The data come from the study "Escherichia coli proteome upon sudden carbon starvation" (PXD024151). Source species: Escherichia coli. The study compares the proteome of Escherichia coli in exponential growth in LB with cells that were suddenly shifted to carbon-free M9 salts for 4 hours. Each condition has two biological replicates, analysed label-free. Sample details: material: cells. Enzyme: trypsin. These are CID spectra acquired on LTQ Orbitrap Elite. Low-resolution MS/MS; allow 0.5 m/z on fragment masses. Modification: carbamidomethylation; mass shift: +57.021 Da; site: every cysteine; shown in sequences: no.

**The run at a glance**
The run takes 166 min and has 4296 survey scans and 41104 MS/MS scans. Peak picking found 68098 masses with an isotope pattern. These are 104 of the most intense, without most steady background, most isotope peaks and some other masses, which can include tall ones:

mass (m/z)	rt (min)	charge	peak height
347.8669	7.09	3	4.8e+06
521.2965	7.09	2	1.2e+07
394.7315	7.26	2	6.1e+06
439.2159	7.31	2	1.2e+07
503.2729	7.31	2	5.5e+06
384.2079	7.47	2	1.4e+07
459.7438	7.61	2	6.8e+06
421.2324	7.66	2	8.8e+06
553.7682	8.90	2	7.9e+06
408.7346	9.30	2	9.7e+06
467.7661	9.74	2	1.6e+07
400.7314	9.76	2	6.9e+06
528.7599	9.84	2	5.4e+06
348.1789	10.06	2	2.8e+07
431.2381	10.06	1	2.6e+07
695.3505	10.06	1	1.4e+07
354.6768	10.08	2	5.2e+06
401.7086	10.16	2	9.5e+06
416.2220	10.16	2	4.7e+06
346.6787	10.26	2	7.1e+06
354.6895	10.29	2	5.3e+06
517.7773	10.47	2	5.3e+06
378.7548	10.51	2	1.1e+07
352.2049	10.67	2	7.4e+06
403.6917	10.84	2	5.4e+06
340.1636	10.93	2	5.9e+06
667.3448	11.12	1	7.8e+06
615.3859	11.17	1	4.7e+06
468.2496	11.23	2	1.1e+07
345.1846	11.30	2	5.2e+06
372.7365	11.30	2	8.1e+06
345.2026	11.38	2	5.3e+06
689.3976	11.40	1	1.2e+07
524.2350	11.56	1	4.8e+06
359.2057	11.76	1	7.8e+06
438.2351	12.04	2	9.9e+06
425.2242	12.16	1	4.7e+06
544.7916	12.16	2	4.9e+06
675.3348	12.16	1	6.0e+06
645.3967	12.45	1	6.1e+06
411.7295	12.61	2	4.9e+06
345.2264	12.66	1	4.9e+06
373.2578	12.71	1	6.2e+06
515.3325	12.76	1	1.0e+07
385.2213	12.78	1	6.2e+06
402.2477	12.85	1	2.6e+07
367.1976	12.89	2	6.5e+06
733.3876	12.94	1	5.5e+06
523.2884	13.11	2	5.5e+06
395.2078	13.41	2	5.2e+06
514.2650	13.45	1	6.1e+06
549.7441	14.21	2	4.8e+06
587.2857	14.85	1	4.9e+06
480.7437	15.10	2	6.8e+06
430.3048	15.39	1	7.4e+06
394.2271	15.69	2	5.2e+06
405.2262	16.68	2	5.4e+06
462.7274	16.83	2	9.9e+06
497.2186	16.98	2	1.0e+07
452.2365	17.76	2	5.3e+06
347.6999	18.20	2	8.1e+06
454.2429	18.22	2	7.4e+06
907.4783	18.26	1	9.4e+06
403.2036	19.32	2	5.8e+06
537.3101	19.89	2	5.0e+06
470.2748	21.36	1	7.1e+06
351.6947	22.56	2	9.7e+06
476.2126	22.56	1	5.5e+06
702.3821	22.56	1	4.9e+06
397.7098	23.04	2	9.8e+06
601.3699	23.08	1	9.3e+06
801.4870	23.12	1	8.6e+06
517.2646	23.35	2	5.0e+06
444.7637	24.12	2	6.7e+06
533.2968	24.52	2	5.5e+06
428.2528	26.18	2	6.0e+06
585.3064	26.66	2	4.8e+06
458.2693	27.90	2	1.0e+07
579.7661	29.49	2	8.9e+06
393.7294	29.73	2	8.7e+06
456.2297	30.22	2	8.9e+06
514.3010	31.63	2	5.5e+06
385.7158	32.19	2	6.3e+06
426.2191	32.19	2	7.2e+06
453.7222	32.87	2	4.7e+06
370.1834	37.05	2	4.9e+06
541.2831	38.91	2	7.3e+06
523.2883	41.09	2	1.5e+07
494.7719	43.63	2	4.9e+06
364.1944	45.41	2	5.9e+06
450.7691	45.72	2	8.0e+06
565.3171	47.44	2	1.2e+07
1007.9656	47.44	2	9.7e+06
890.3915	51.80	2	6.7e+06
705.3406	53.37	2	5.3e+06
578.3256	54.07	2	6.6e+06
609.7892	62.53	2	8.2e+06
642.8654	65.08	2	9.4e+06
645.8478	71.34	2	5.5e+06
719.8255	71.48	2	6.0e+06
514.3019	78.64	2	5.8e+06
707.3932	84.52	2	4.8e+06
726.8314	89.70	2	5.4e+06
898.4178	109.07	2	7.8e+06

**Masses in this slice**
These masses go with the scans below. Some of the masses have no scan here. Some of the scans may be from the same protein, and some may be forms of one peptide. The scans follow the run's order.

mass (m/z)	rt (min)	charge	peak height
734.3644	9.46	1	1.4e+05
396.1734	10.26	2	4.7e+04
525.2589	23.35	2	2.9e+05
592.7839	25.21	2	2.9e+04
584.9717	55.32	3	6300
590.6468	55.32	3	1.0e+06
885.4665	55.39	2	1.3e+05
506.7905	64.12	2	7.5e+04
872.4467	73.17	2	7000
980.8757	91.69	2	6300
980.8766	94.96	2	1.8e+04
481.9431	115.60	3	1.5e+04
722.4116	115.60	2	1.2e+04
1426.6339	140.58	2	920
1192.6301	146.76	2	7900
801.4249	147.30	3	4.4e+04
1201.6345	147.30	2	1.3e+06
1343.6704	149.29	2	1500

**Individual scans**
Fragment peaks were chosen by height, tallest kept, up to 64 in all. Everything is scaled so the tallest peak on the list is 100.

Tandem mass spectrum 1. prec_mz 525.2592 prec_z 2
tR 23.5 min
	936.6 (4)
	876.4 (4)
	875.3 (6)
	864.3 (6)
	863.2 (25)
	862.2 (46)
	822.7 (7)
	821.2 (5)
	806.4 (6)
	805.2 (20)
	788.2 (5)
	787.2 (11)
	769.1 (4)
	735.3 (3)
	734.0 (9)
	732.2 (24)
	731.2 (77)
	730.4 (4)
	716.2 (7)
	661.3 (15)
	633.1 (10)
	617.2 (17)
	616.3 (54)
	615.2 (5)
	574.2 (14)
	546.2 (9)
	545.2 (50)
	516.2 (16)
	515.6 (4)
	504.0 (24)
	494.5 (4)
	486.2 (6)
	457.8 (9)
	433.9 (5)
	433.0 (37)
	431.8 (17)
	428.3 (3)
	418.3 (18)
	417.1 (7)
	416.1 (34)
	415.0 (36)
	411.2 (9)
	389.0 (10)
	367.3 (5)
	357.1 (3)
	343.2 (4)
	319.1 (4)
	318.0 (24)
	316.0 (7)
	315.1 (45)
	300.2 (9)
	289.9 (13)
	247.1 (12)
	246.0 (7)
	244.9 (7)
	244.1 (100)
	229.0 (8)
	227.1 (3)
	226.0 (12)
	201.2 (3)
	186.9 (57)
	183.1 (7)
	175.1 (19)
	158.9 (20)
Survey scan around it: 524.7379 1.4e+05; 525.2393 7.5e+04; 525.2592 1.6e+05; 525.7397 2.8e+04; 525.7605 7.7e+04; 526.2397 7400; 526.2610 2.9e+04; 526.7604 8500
Match: no peptide assigned

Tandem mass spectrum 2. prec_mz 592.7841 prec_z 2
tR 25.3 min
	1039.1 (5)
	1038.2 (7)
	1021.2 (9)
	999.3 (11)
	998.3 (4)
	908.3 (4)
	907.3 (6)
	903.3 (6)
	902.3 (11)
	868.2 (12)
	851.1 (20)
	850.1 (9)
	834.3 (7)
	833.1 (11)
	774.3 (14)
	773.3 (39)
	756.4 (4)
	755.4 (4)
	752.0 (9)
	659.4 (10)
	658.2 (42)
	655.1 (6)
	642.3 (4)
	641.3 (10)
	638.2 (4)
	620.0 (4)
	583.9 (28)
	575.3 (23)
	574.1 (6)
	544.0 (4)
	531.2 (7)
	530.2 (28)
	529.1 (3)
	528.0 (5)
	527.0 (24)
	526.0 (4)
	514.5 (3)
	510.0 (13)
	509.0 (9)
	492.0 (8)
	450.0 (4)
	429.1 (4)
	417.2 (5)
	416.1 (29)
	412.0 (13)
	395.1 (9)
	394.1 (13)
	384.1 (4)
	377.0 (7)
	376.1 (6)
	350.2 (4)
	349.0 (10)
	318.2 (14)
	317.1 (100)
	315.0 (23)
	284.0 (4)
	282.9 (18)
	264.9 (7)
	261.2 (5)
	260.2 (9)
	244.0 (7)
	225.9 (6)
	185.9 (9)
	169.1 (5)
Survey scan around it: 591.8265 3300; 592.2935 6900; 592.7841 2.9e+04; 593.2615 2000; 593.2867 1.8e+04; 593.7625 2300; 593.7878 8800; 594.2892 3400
Match: GQN[Ammonia-loss]EDQNVGIK, moderate; else GQ[Ammonia-loss]NEDQNVGIK, very weak
Positional isomers that this scan does not fully resolve.
Source protein: Chaperonin GroEL (groEL, P0A6F7), if the peptide is right
Peak annotations, assuming the first: 260.2 [y2]; 317.1 [y3]; 416.1 [y4]; 530.2 [y5]; 658.2 [y6]; 773.3 [y7]; 902.3 [y8]; 999.3 [y9]; 185.9 [b2]; 282.9 [b3]; 412.0 [b4]; 527.0 [b5]; 655.1 [b6]; 868.2 [b8]; 1038.2 [b10]; 641.3 [y6-NH3]; 169.1 [b2-NH3]; 264.9 [b3-H2O]; 394.1 [b4-H2O]; 509.0 [b5-H2O]; 510.0 [b5-NH3]; 638.2 [b6-NH3]; 752.0 [b7-NH3]; 851.1 [b8-NH3]; 907.3 [b9-H2O]; 384.1 [a4]; 583.9 [precursor-H2O++]; 417.2 [y4 isotope]; 528.0 [b5 isotope]; 531.2 [y5 isotope]; 642.3 [y6-NH3 isotope]; 659.4 [y6 isotope]; 774.3 [y7 isotope]; 903.3 [y8 isotope]; 1039.1 [b10 isotope]

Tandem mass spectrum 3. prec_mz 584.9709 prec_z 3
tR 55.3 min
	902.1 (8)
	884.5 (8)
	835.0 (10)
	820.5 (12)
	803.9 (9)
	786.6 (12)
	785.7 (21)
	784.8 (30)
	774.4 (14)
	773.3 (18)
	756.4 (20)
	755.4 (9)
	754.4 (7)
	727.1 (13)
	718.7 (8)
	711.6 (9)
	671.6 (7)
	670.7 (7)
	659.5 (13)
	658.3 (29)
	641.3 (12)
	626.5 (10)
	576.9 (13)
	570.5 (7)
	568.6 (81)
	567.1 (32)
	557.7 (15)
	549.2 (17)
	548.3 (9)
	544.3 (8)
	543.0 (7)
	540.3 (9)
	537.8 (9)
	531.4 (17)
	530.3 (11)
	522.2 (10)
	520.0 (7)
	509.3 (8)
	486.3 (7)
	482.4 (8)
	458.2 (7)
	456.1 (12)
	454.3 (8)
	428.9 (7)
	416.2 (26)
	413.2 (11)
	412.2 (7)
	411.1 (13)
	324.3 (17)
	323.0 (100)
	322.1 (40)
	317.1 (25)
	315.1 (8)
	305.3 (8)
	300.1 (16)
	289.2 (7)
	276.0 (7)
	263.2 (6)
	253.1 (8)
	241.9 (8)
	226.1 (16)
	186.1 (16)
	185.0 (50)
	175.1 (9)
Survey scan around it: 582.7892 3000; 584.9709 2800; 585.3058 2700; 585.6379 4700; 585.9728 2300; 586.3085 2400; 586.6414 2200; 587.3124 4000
Match: LADLRGQN[Ammonia-loss]EDQNVGIK, moderate
Source protein: Chaperonin GroEL (groEL, P0A6F7), if the peptide is right
Peak annotations: 317.1 [y3]; 416.2 [y4]; 530.3 [y5]; 658.3 [y6]; 773.3 [y7]; 670.7 [y12++]; 784.8 [y14++]; 820.5 [y15++]; 185.0 [b2]; 413.2 [b4]; 754.4 [b7]; 548.3 [b10++]; 803.9 [b15++]; 641.3 [y6-NH3]; 300.1 [b3 or y3-NH3]; 659.5 [y6 isotope]

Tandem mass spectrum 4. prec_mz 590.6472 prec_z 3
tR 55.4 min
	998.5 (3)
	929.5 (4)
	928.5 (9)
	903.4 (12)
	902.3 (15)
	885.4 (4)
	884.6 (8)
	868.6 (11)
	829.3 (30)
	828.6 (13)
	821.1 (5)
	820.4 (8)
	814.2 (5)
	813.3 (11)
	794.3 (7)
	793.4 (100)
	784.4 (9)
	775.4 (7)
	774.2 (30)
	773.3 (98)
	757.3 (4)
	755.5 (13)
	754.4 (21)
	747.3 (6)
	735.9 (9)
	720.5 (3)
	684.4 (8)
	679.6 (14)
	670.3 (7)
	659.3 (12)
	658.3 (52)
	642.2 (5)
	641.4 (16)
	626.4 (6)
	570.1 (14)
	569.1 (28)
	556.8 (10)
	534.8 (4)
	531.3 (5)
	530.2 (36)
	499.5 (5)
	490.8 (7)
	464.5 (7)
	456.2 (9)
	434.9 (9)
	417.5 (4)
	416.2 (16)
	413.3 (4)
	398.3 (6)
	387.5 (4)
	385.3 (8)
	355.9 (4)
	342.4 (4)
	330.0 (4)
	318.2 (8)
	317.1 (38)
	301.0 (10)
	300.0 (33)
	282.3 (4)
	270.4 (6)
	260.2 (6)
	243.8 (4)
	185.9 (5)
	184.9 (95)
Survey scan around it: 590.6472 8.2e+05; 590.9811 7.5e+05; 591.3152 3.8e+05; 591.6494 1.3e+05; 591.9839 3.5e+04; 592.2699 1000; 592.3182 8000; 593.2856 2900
Match: LADLRGQNEDQNVGIK, very strong
Source protein: Chaperonin GroEL (groEL, P0A6F7)
Peak annotations: 260.2 [y2]; 317.1 [y3]; 416.2 [y4]; 530.2 [y5]; 658.3 [y6]; 773.3 [y7]; 902.3 [y8]; 679.6 [y12++]; 735.9 [y13++]; 793.4 [y14++]; 829.3 [y15++]; 184.9 [b2]; 300.0 [b3]; 413.3 [b4]; 569.1 [b5]; 754.4 [b7]; 434.9 [b8++]; 556.8 [b10++]; 641.4 [y6-NH3]; 784.4 [y14-H2O++]; 531.3 [y5 isotope]; 570.1 [b5 isotope]; 642.2 [y6-NH3 isotope]; 659.3 [y6 isotope]; 755.5 [b7 isotope]; 774.2 [y7 isotope]

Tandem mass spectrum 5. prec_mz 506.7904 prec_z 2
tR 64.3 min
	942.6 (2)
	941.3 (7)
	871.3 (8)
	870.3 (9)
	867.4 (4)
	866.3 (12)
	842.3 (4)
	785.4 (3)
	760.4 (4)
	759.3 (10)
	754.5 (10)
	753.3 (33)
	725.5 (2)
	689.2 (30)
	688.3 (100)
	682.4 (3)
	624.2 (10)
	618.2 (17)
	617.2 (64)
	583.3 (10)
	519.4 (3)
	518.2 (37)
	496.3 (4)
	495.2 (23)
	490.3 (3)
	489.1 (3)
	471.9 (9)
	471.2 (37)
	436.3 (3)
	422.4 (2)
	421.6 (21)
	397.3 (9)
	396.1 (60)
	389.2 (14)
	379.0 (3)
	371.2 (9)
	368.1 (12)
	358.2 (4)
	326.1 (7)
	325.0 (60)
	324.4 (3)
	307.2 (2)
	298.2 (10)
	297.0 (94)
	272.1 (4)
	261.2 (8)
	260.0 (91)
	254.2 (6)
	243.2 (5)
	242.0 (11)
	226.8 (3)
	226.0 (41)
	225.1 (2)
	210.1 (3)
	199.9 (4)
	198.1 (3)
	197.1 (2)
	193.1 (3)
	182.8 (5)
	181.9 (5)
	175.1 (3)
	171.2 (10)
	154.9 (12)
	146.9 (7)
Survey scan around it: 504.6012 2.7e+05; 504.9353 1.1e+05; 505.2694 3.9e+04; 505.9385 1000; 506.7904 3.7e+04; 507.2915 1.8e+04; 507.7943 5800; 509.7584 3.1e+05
Match: AVT[Dehydrated]AAVEELK, strong
Source protein: Chaperonin GroEL (groEL, P0A6F7)
Peak annotations: 146.9 [y1]; 260.0 [y2]; 389.2 [y3]; 518.2 [y4]; 617.2 [y5]; 688.3 [y6]; 759.3 [y7]; 421.6 [y8++]; 471.2 [y9++]; 171.2 [b2]; 254.2 [b3]; 325.0 [b4]; 396.1 [b5]; 495.2 [b6]; 624.2 [b7]; 753.3 [b8]; 866.3 [b9]; 242.0 [y2-H2O]; 307.2 [b4-H2O]; 226.0 [a3]; 297.0 [a4]; 371.2 [y7-H2O++ or y3-H2O]; 397.3 [b5 isotope]; 496.3 [b6 isotope]; 519.4 [y4 isotope]; 618.2 [y5 isotope]; 689.2 [y6 isotope]; 760.4 [y7 isotope]; 867.4 [b9 isotope]

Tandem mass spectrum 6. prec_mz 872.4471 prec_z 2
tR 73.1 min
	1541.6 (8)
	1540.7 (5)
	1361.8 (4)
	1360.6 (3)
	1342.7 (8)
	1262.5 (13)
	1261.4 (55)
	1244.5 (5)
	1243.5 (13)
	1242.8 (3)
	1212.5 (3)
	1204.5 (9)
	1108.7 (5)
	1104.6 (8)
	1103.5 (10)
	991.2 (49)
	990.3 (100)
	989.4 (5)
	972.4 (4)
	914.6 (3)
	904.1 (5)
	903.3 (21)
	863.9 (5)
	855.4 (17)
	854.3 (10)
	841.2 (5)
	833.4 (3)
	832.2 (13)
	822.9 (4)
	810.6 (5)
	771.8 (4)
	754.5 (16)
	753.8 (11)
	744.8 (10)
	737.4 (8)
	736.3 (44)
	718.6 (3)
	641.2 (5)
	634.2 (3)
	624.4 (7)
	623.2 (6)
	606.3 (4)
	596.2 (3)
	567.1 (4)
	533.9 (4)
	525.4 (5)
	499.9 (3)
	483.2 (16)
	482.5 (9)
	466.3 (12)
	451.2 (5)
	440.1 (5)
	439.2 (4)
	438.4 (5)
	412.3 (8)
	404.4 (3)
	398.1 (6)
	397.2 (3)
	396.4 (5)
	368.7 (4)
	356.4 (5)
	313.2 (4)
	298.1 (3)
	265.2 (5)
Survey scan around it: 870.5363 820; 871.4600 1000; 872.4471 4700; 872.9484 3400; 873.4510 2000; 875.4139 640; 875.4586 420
Match: AIAQVGTISAN[Ammonia-loss]SDETVGK, moderate
Source protein: Chaperonin GroEL (groEL, P0A6F7), if the peptide is right
Peak annotations: 832.2 [y8]; 903.3 [y9]; 990.3 [y10]; 1103.5 [y11]; 1204.5 [y12]; 1261.4 [y13]; 1360.6 [y14]; 744.8 [y15++]; 483.2 [b5]; 641.2 [b7]; 754.5 [b8]; 841.2 [b9]; 1540.7 [b16]; 972.4 [y10-H2O]; 1243.5 [y13-H2O]; 1541.6 [y16-H2O]; 623.2 [b7-H2O]; 736.3 [b8-H2O]; 833.4 [y8 isotope]; 904.1 [y9 isotope]; 991.2 [y10 isotope]; 1104.6 [y11 isotope]; 1262.5 [y13 isotope]

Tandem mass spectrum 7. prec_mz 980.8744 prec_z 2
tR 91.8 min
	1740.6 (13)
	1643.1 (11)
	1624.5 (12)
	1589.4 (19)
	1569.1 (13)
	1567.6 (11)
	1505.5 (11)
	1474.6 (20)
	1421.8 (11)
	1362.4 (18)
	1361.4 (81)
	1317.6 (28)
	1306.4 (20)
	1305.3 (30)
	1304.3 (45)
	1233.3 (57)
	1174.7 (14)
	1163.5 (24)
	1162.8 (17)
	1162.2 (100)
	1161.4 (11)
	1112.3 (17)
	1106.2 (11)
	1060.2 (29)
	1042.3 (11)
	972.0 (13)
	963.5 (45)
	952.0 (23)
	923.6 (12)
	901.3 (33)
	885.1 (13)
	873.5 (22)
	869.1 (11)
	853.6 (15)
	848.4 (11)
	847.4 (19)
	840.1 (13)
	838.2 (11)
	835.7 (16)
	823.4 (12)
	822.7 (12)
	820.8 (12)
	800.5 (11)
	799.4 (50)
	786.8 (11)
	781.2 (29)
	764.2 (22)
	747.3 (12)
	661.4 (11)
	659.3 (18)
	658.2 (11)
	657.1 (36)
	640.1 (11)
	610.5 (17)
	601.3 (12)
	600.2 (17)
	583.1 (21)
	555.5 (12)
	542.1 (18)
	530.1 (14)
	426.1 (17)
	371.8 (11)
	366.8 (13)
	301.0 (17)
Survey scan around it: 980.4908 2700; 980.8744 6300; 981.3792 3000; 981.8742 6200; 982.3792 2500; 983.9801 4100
Match: NDAADLGAAGGM[Oxidation]GGMGGM[Oxidation]GGMM, weak; else NDAADLGAAGGM[Oxidation]GGMGGMGGM[Oxidation]M, very weak
Positional isomers that this scan does not fully resolve.
Source protein: Chaperonin GroEL (groEL, P0A6F7)
Peak annotations, assuming the first: 542.1 [y5]; 901.3 [y10]; 1162.2 [y13]; 1233.3 [y14]; 1304.3 [y15]; 1361.4 [y16]; 1474.6 [y17]; 1589.4 [y18]; 301.0 [b3]; 600.2 [b6]; 657.1 [b7]; 1060.2 [b12]; 583.1 [b6-NH3]; 640.1 [b7-NH3]; 781.2 [b9-H2O]; 838.2 [b10-H2O]; 1042.3 [b12-H2O]; 972.0 [precursor-H2O++]; 658.2 [b7 isotope]

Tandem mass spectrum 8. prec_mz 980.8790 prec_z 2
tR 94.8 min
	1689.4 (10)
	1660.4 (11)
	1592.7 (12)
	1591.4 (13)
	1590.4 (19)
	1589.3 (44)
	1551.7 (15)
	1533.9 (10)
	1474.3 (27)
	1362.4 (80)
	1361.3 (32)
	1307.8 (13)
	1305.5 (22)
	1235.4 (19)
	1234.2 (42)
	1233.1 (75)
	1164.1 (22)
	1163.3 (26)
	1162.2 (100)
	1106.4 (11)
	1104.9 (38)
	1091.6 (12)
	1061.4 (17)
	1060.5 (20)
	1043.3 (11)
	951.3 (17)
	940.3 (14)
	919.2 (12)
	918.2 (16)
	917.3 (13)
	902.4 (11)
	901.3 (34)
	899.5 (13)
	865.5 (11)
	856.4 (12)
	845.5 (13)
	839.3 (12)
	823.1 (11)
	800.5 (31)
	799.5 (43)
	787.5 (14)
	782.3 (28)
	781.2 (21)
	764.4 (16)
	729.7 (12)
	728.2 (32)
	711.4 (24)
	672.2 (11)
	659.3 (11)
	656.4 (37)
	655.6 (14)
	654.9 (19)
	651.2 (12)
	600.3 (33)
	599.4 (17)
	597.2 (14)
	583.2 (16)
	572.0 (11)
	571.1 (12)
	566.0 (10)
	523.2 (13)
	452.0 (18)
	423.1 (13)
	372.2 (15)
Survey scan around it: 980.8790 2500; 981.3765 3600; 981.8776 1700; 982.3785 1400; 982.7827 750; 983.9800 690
Match: NDAADLGAAGGM[Oxidation]GGMGGM[Oxidation]GGMM, weak; else NDAADLGAAGGM[Oxidation]GGMGGMGGM[Oxidation]M, weak; else NDAADLGAAGGM[Oxidation]GGMGGMGGMM[Oxidation], very weak
Positional isomers that this scan does not fully resolve.
Source protein: Chaperonin GroEL (groEL, P0A6F7)
Peak annotations, assuming the first: 656.4 [y7]; 901.3 [y10]; 1104.9 [y12]; 1162.2 [y13]; 1233.1 [y14]; 1361.3 [y16]; 1474.3 [y17]; 1589.3 [y18]; 1660.4 [y19]; 372.2 [b4]; 600.3 [b6]; 728.2 [b8]; 799.5 [b9]; 856.4 [b10]; 1060.5 [b12]; 1305.5 [b15]; 1362.4 [b16]; 583.2 [b6-NH3]; 781.2 [b9-H2O]; 782.3 [b9-NH3]; 839.3 [b10-NH3]; 1043.3 [b12-NH3]; 902.4 [y10 isotope]; 1061.4 [b12 isotope]; 1163.3 [y13 isotope]; 1234.2 [y14 isotope]; 1590.4 [y18 isotope]

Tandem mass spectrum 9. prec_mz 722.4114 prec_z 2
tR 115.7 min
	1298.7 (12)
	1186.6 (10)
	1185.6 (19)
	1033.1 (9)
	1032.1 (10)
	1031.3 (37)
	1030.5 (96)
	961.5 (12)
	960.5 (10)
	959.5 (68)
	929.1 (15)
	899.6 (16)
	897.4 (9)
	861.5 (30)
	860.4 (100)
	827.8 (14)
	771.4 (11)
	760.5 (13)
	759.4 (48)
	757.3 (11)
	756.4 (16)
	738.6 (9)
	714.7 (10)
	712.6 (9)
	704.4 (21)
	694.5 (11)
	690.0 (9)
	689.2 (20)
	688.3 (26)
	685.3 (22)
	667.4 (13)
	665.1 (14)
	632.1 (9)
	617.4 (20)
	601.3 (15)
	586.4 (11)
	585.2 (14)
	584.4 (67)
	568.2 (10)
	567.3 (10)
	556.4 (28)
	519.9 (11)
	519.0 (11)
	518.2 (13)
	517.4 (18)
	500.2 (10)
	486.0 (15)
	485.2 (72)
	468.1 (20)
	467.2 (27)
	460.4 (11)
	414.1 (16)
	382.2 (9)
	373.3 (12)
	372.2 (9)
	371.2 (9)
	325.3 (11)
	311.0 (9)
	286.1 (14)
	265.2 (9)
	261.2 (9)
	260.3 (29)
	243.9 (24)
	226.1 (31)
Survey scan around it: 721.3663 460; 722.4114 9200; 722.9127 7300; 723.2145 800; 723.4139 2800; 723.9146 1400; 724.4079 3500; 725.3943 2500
Relative to scan 5, this peptide measures about 431.24 Da heavier. The peaks in common include that scan's y2, y5, y6 and y7. Shifted by that mass: scan 5's b4 to 756.4 (b8 here).
Match: GIDKAVTAAVEELK, very strong
Source protein: Chaperonin GroEL (groEL, P0A6F7)
Peak annotations: 260.3 [y2]; 617.4 [y5]; 688.3 [y6]; 759.4 [y7]; 860.4 [y8]; 959.5 [y9]; 1030.5 [y10]; 286.1 [b3]; 485.2 [b5]; 584.4 [b6]; 756.4 [b8]; 467.2 [b5-H2O]; 567.3 [b6-NH3]; 667.4 [b7-H2O]; 556.4 [a6]; 371.2 [y3-H2O or y7-H2O++]; 585.2 [b6 isotope]; 760.5 [y7 isotope]; 861.5 [y8 isotope]; 960.5 [y9 isotope]

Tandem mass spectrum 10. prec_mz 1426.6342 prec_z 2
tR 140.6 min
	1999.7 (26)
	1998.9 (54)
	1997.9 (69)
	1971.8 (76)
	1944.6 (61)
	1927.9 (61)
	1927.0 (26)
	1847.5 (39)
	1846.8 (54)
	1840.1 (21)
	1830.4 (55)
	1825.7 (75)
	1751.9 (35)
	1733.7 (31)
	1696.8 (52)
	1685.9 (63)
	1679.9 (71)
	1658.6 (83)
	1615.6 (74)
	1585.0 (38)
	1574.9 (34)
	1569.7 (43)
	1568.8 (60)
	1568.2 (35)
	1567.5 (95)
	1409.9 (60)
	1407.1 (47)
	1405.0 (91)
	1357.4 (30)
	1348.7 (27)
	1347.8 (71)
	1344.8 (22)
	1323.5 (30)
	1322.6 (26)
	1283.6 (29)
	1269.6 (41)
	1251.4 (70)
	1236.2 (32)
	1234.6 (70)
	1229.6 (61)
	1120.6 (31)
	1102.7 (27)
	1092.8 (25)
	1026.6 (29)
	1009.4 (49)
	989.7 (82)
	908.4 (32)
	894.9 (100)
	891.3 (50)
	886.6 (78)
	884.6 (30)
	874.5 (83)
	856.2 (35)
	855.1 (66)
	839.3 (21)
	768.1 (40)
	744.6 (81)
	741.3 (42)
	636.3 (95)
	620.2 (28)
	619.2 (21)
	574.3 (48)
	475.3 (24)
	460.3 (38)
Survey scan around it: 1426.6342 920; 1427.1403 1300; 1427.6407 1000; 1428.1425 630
Match: DGNYGYNAATEEYGNMIDMGILDPTK, strong
Source protein: Chaperonin GroEL (groEL, P0A6F7)
Peak annotations: 460.3 [y4]; 874.5 [y8]; 989.7 [y9]; 1102.7 [y10]; 1347.8 [y12]; 1405.0 [y13]; 1567.5 [y14]; 1696.8 [y15]; 1825.7 [y16]; 1927.0 [y17]; 1997.9 [y18]; 1283.6 [y23++]; 855.1 [b8]; 908.4 [b9-H2O]; 1009.4 [b10-H2O]; 856.2 [b8 isotope]; 1348.7 [y12 isotope]; 1998.9 [y18 isotope]

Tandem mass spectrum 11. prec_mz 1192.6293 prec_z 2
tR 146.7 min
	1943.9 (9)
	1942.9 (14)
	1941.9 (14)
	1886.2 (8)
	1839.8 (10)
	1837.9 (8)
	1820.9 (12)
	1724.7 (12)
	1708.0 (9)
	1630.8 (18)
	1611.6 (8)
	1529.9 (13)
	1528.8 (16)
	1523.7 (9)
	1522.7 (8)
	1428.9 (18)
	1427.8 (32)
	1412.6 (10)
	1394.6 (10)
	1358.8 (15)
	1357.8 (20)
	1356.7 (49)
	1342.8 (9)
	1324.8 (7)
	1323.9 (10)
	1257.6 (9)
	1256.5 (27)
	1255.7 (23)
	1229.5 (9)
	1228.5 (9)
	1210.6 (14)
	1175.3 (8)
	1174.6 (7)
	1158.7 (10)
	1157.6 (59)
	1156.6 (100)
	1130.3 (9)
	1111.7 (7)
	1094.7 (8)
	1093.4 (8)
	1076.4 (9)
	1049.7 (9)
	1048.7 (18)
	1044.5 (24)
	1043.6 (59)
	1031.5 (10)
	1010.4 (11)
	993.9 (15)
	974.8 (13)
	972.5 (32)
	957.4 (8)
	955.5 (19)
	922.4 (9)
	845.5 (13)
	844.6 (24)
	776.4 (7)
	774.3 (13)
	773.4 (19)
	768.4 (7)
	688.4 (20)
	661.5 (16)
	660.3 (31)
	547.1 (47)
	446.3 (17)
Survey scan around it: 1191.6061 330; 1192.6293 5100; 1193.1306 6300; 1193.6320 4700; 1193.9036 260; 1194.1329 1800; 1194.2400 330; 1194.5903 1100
Match: ANDAAGD[Dehydrated]GTTTATVLAQAIITEGLK, very weak; else ANDAAGDGT[Dehydrated]TTATVLAQAIITEGLK, very weak; else ANDAAGDGTT[Dehydrated]TATVLAQAIITEGLK, very weak; else AND[Dehydrated]AAGDGTTTATVLAQAIITEGLK, very weak
Positional isomers that this scan does not fully resolve.
Source protein: Chaperonin GroEL (groEL, P0A6F7)
Peak annotations, assuming the first: 446.3 [y4]; 547.1 [y5]; 660.3 [y6]; 773.4 [y7]; 844.6 [y8]; 972.5 [y9]; 1043.6 [y10]; 1156.6 [y11]; 1255.7 [y12]; 1356.7 [y13]; 1427.8 [y14]; 1528.8 [y15]; 1941.9 [y20]; 957.4 [b11]; 1228.5 [b14]; 1412.6 [b16]; 1611.6 [b18]; 1724.7 [b19]; 1837.9 [b20]; 955.5 [y9-NH3]; 1010.4 [b12-H2O]; 1394.6 [b16-H2O]; 1522.7 [b17-H2O]; 1523.7 [b17-NH3]; 1820.9 [b20-NH3]; 661.5 [y6 isotope]; 845.5 [y8 isotope]; 1044.5 [y10 isotope]; 1157.6 [y11 isotope]; 1357.8 [y13 isotope]; 1428.9 [y14 isotope]; 1529.9 [y15 isotope]; 1942.9 [y20 isotope]

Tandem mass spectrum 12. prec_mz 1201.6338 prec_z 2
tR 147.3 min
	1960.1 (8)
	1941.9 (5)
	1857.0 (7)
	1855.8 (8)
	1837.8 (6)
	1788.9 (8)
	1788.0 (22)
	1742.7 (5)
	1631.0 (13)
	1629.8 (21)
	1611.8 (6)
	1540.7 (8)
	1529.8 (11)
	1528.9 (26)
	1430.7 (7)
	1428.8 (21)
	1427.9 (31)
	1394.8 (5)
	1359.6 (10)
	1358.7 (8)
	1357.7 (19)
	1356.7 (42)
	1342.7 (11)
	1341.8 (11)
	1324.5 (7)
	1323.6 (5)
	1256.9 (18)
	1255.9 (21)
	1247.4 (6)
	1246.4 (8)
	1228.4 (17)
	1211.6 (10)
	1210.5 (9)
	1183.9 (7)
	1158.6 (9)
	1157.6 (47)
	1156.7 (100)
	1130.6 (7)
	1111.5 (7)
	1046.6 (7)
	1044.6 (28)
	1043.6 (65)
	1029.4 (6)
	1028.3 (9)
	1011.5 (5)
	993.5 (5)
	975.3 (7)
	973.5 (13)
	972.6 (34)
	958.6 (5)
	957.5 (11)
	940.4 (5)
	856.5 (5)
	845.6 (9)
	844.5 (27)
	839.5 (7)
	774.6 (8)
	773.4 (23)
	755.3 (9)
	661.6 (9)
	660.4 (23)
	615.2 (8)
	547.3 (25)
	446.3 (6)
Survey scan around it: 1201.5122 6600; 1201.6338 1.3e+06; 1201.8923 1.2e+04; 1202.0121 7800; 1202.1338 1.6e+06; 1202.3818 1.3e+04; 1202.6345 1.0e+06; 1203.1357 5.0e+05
Match: ANDAAGDGTTTATVLAQAIITEGLK, very strong
Source protein: Chaperonin GroEL (groEL, P0A6F7)
Peak annotations: 446.3 [y4]; 547.3 [y5]; 660.4 [y6]; 844.5 [y8]; 972.6 [y9]; 1043.6 [y10]; 1156.7 [y11]; 1255.9 [y12]; 1356.7 [y13]; 1427.9 [y14]; 1528.9 [y15]; 1788.0 [y18]; 1960.1 [y20]; 615.2 [b7]; 975.3 [b11]; 1046.6 [b12]; 1246.4 [b14]; 1359.6 [b15]; 1430.7 [b16]; 1855.8 [b20]; 1941.9 [y20-H2O]; 755.3 [b9-H2O]; 957.5 [b11-H2O]; 1540.7 [b17-H2O]; 1611.8 [b18-H2O]; 1837.8 [b20-H2O]; 773.4 [b9 or y7]; 1629.8 [b18 or y16]; 661.6 [y6 isotope]; 845.6 [y8 isotope]; 958.6 [b11-H2O isotope]; 973.5 [y9 isotope]; 1044.6 [y10 isotope]; 1157.6 [y11 isotope]; 1247.4 [b14 isotope]; 1256.9 [y12 isotope]; 1357.7 [y13 isotope]; 1428.8 [y14 isotope]; 1529.8 [y15 isotope]; 1788.9 [y18 isotope]; 1857.0 [b20 isotope]

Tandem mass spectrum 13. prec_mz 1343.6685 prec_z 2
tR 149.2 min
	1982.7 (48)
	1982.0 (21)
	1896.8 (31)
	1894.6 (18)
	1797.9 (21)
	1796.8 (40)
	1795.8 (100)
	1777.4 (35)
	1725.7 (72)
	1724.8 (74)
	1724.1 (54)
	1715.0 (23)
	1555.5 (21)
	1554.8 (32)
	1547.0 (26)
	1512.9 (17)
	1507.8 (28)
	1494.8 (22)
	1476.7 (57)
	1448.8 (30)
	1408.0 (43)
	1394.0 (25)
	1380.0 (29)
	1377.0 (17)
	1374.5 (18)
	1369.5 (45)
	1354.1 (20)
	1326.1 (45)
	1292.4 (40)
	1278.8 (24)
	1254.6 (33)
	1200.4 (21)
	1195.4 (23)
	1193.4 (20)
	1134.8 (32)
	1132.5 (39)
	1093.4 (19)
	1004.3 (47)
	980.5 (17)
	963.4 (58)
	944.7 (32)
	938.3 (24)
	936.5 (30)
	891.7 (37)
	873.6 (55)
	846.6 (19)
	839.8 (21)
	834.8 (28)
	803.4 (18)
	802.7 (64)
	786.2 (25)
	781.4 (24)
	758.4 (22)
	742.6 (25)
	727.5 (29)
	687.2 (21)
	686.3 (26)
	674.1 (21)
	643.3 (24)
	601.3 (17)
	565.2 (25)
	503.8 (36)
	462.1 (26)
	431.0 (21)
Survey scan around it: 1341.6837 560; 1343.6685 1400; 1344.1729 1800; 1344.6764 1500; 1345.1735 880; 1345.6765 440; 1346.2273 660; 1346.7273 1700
Match: SALQYAASVAGLM[Oxidation]ITTECMVTDLPK, strong
Source protein: Chaperonin GroEL (groEL, P0A6F7)
Peak annotations: 803.4 [y7]; 963.4 [y8]; 1193.4 [y10]; 1408.0 [y12]; 1554.8 [y13]; 834.8 [y14++]; 1724.8 [y15]; 1795.8 [y16]; 1982.0 [y18]; 891.7 [b9]; 1132.5 [b12]; 1725.7 [y15 isotope]; 1796.8 [y16 isotope]

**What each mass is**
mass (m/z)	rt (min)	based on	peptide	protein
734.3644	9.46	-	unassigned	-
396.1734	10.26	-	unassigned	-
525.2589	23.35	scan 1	unassigned	-
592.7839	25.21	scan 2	GQN[Ammonia-loss]EDQNVGIK (uncertain)	groEL, if the peptide is right
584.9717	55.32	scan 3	LADLRGQN[Ammonia-loss]EDQNVGIK (uncertain)	groEL, if the peptide is right
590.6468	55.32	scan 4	LADLRGQNEDQNVGIK	groEL
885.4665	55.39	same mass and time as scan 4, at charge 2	LADLRGQNEDQNVGIK	groEL
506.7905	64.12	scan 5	AVT[Dehydrated]AAVEELK	groEL
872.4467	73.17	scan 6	AIAQVGTISAN[Ammonia-loss]SDETVGK (uncertain)	groEL, if the peptide is right
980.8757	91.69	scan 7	NDAADLGAAGGM[Oxidation]GGMGGM[Oxidation]GGMM (site uncertain)	groEL
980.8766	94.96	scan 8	NDAADLGAAGGM[Oxidation]GGMGGM[Oxidation]GGMM (site uncertain)	groEL
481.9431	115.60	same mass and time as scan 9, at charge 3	GIDKAVTAAVEELK	groEL
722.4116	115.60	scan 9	GIDKAVTAAVEELK	groEL
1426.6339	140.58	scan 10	DGNYGYNAATEEYGNMIDMGILDPTK	groEL
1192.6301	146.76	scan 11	ANDAAGD[Dehydrated]GTTTATVLAQAIITEGLK (site uncertain)	groEL
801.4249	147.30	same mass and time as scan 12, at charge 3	ANDAAGDGTTTATVLAQAIITEGLK	groEL
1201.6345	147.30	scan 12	ANDAAGDGTTTATVLAQAIITEGLK	groEL
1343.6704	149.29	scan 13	SALQYAASVAGLM[Oxidation]ITTECMVTDLPK	groEL

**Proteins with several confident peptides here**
- Scans 4, 5, 7, 8, 9, 10, 11, 12 and 13: 7 peptides of Chaperonin GroEL (groEL, P0A6F7). These scans cover residues 81-105, 119-132, 426-441, 473-498 and 502-548 of its 548 residues. Scans 2, 3 and 6 may belong here too.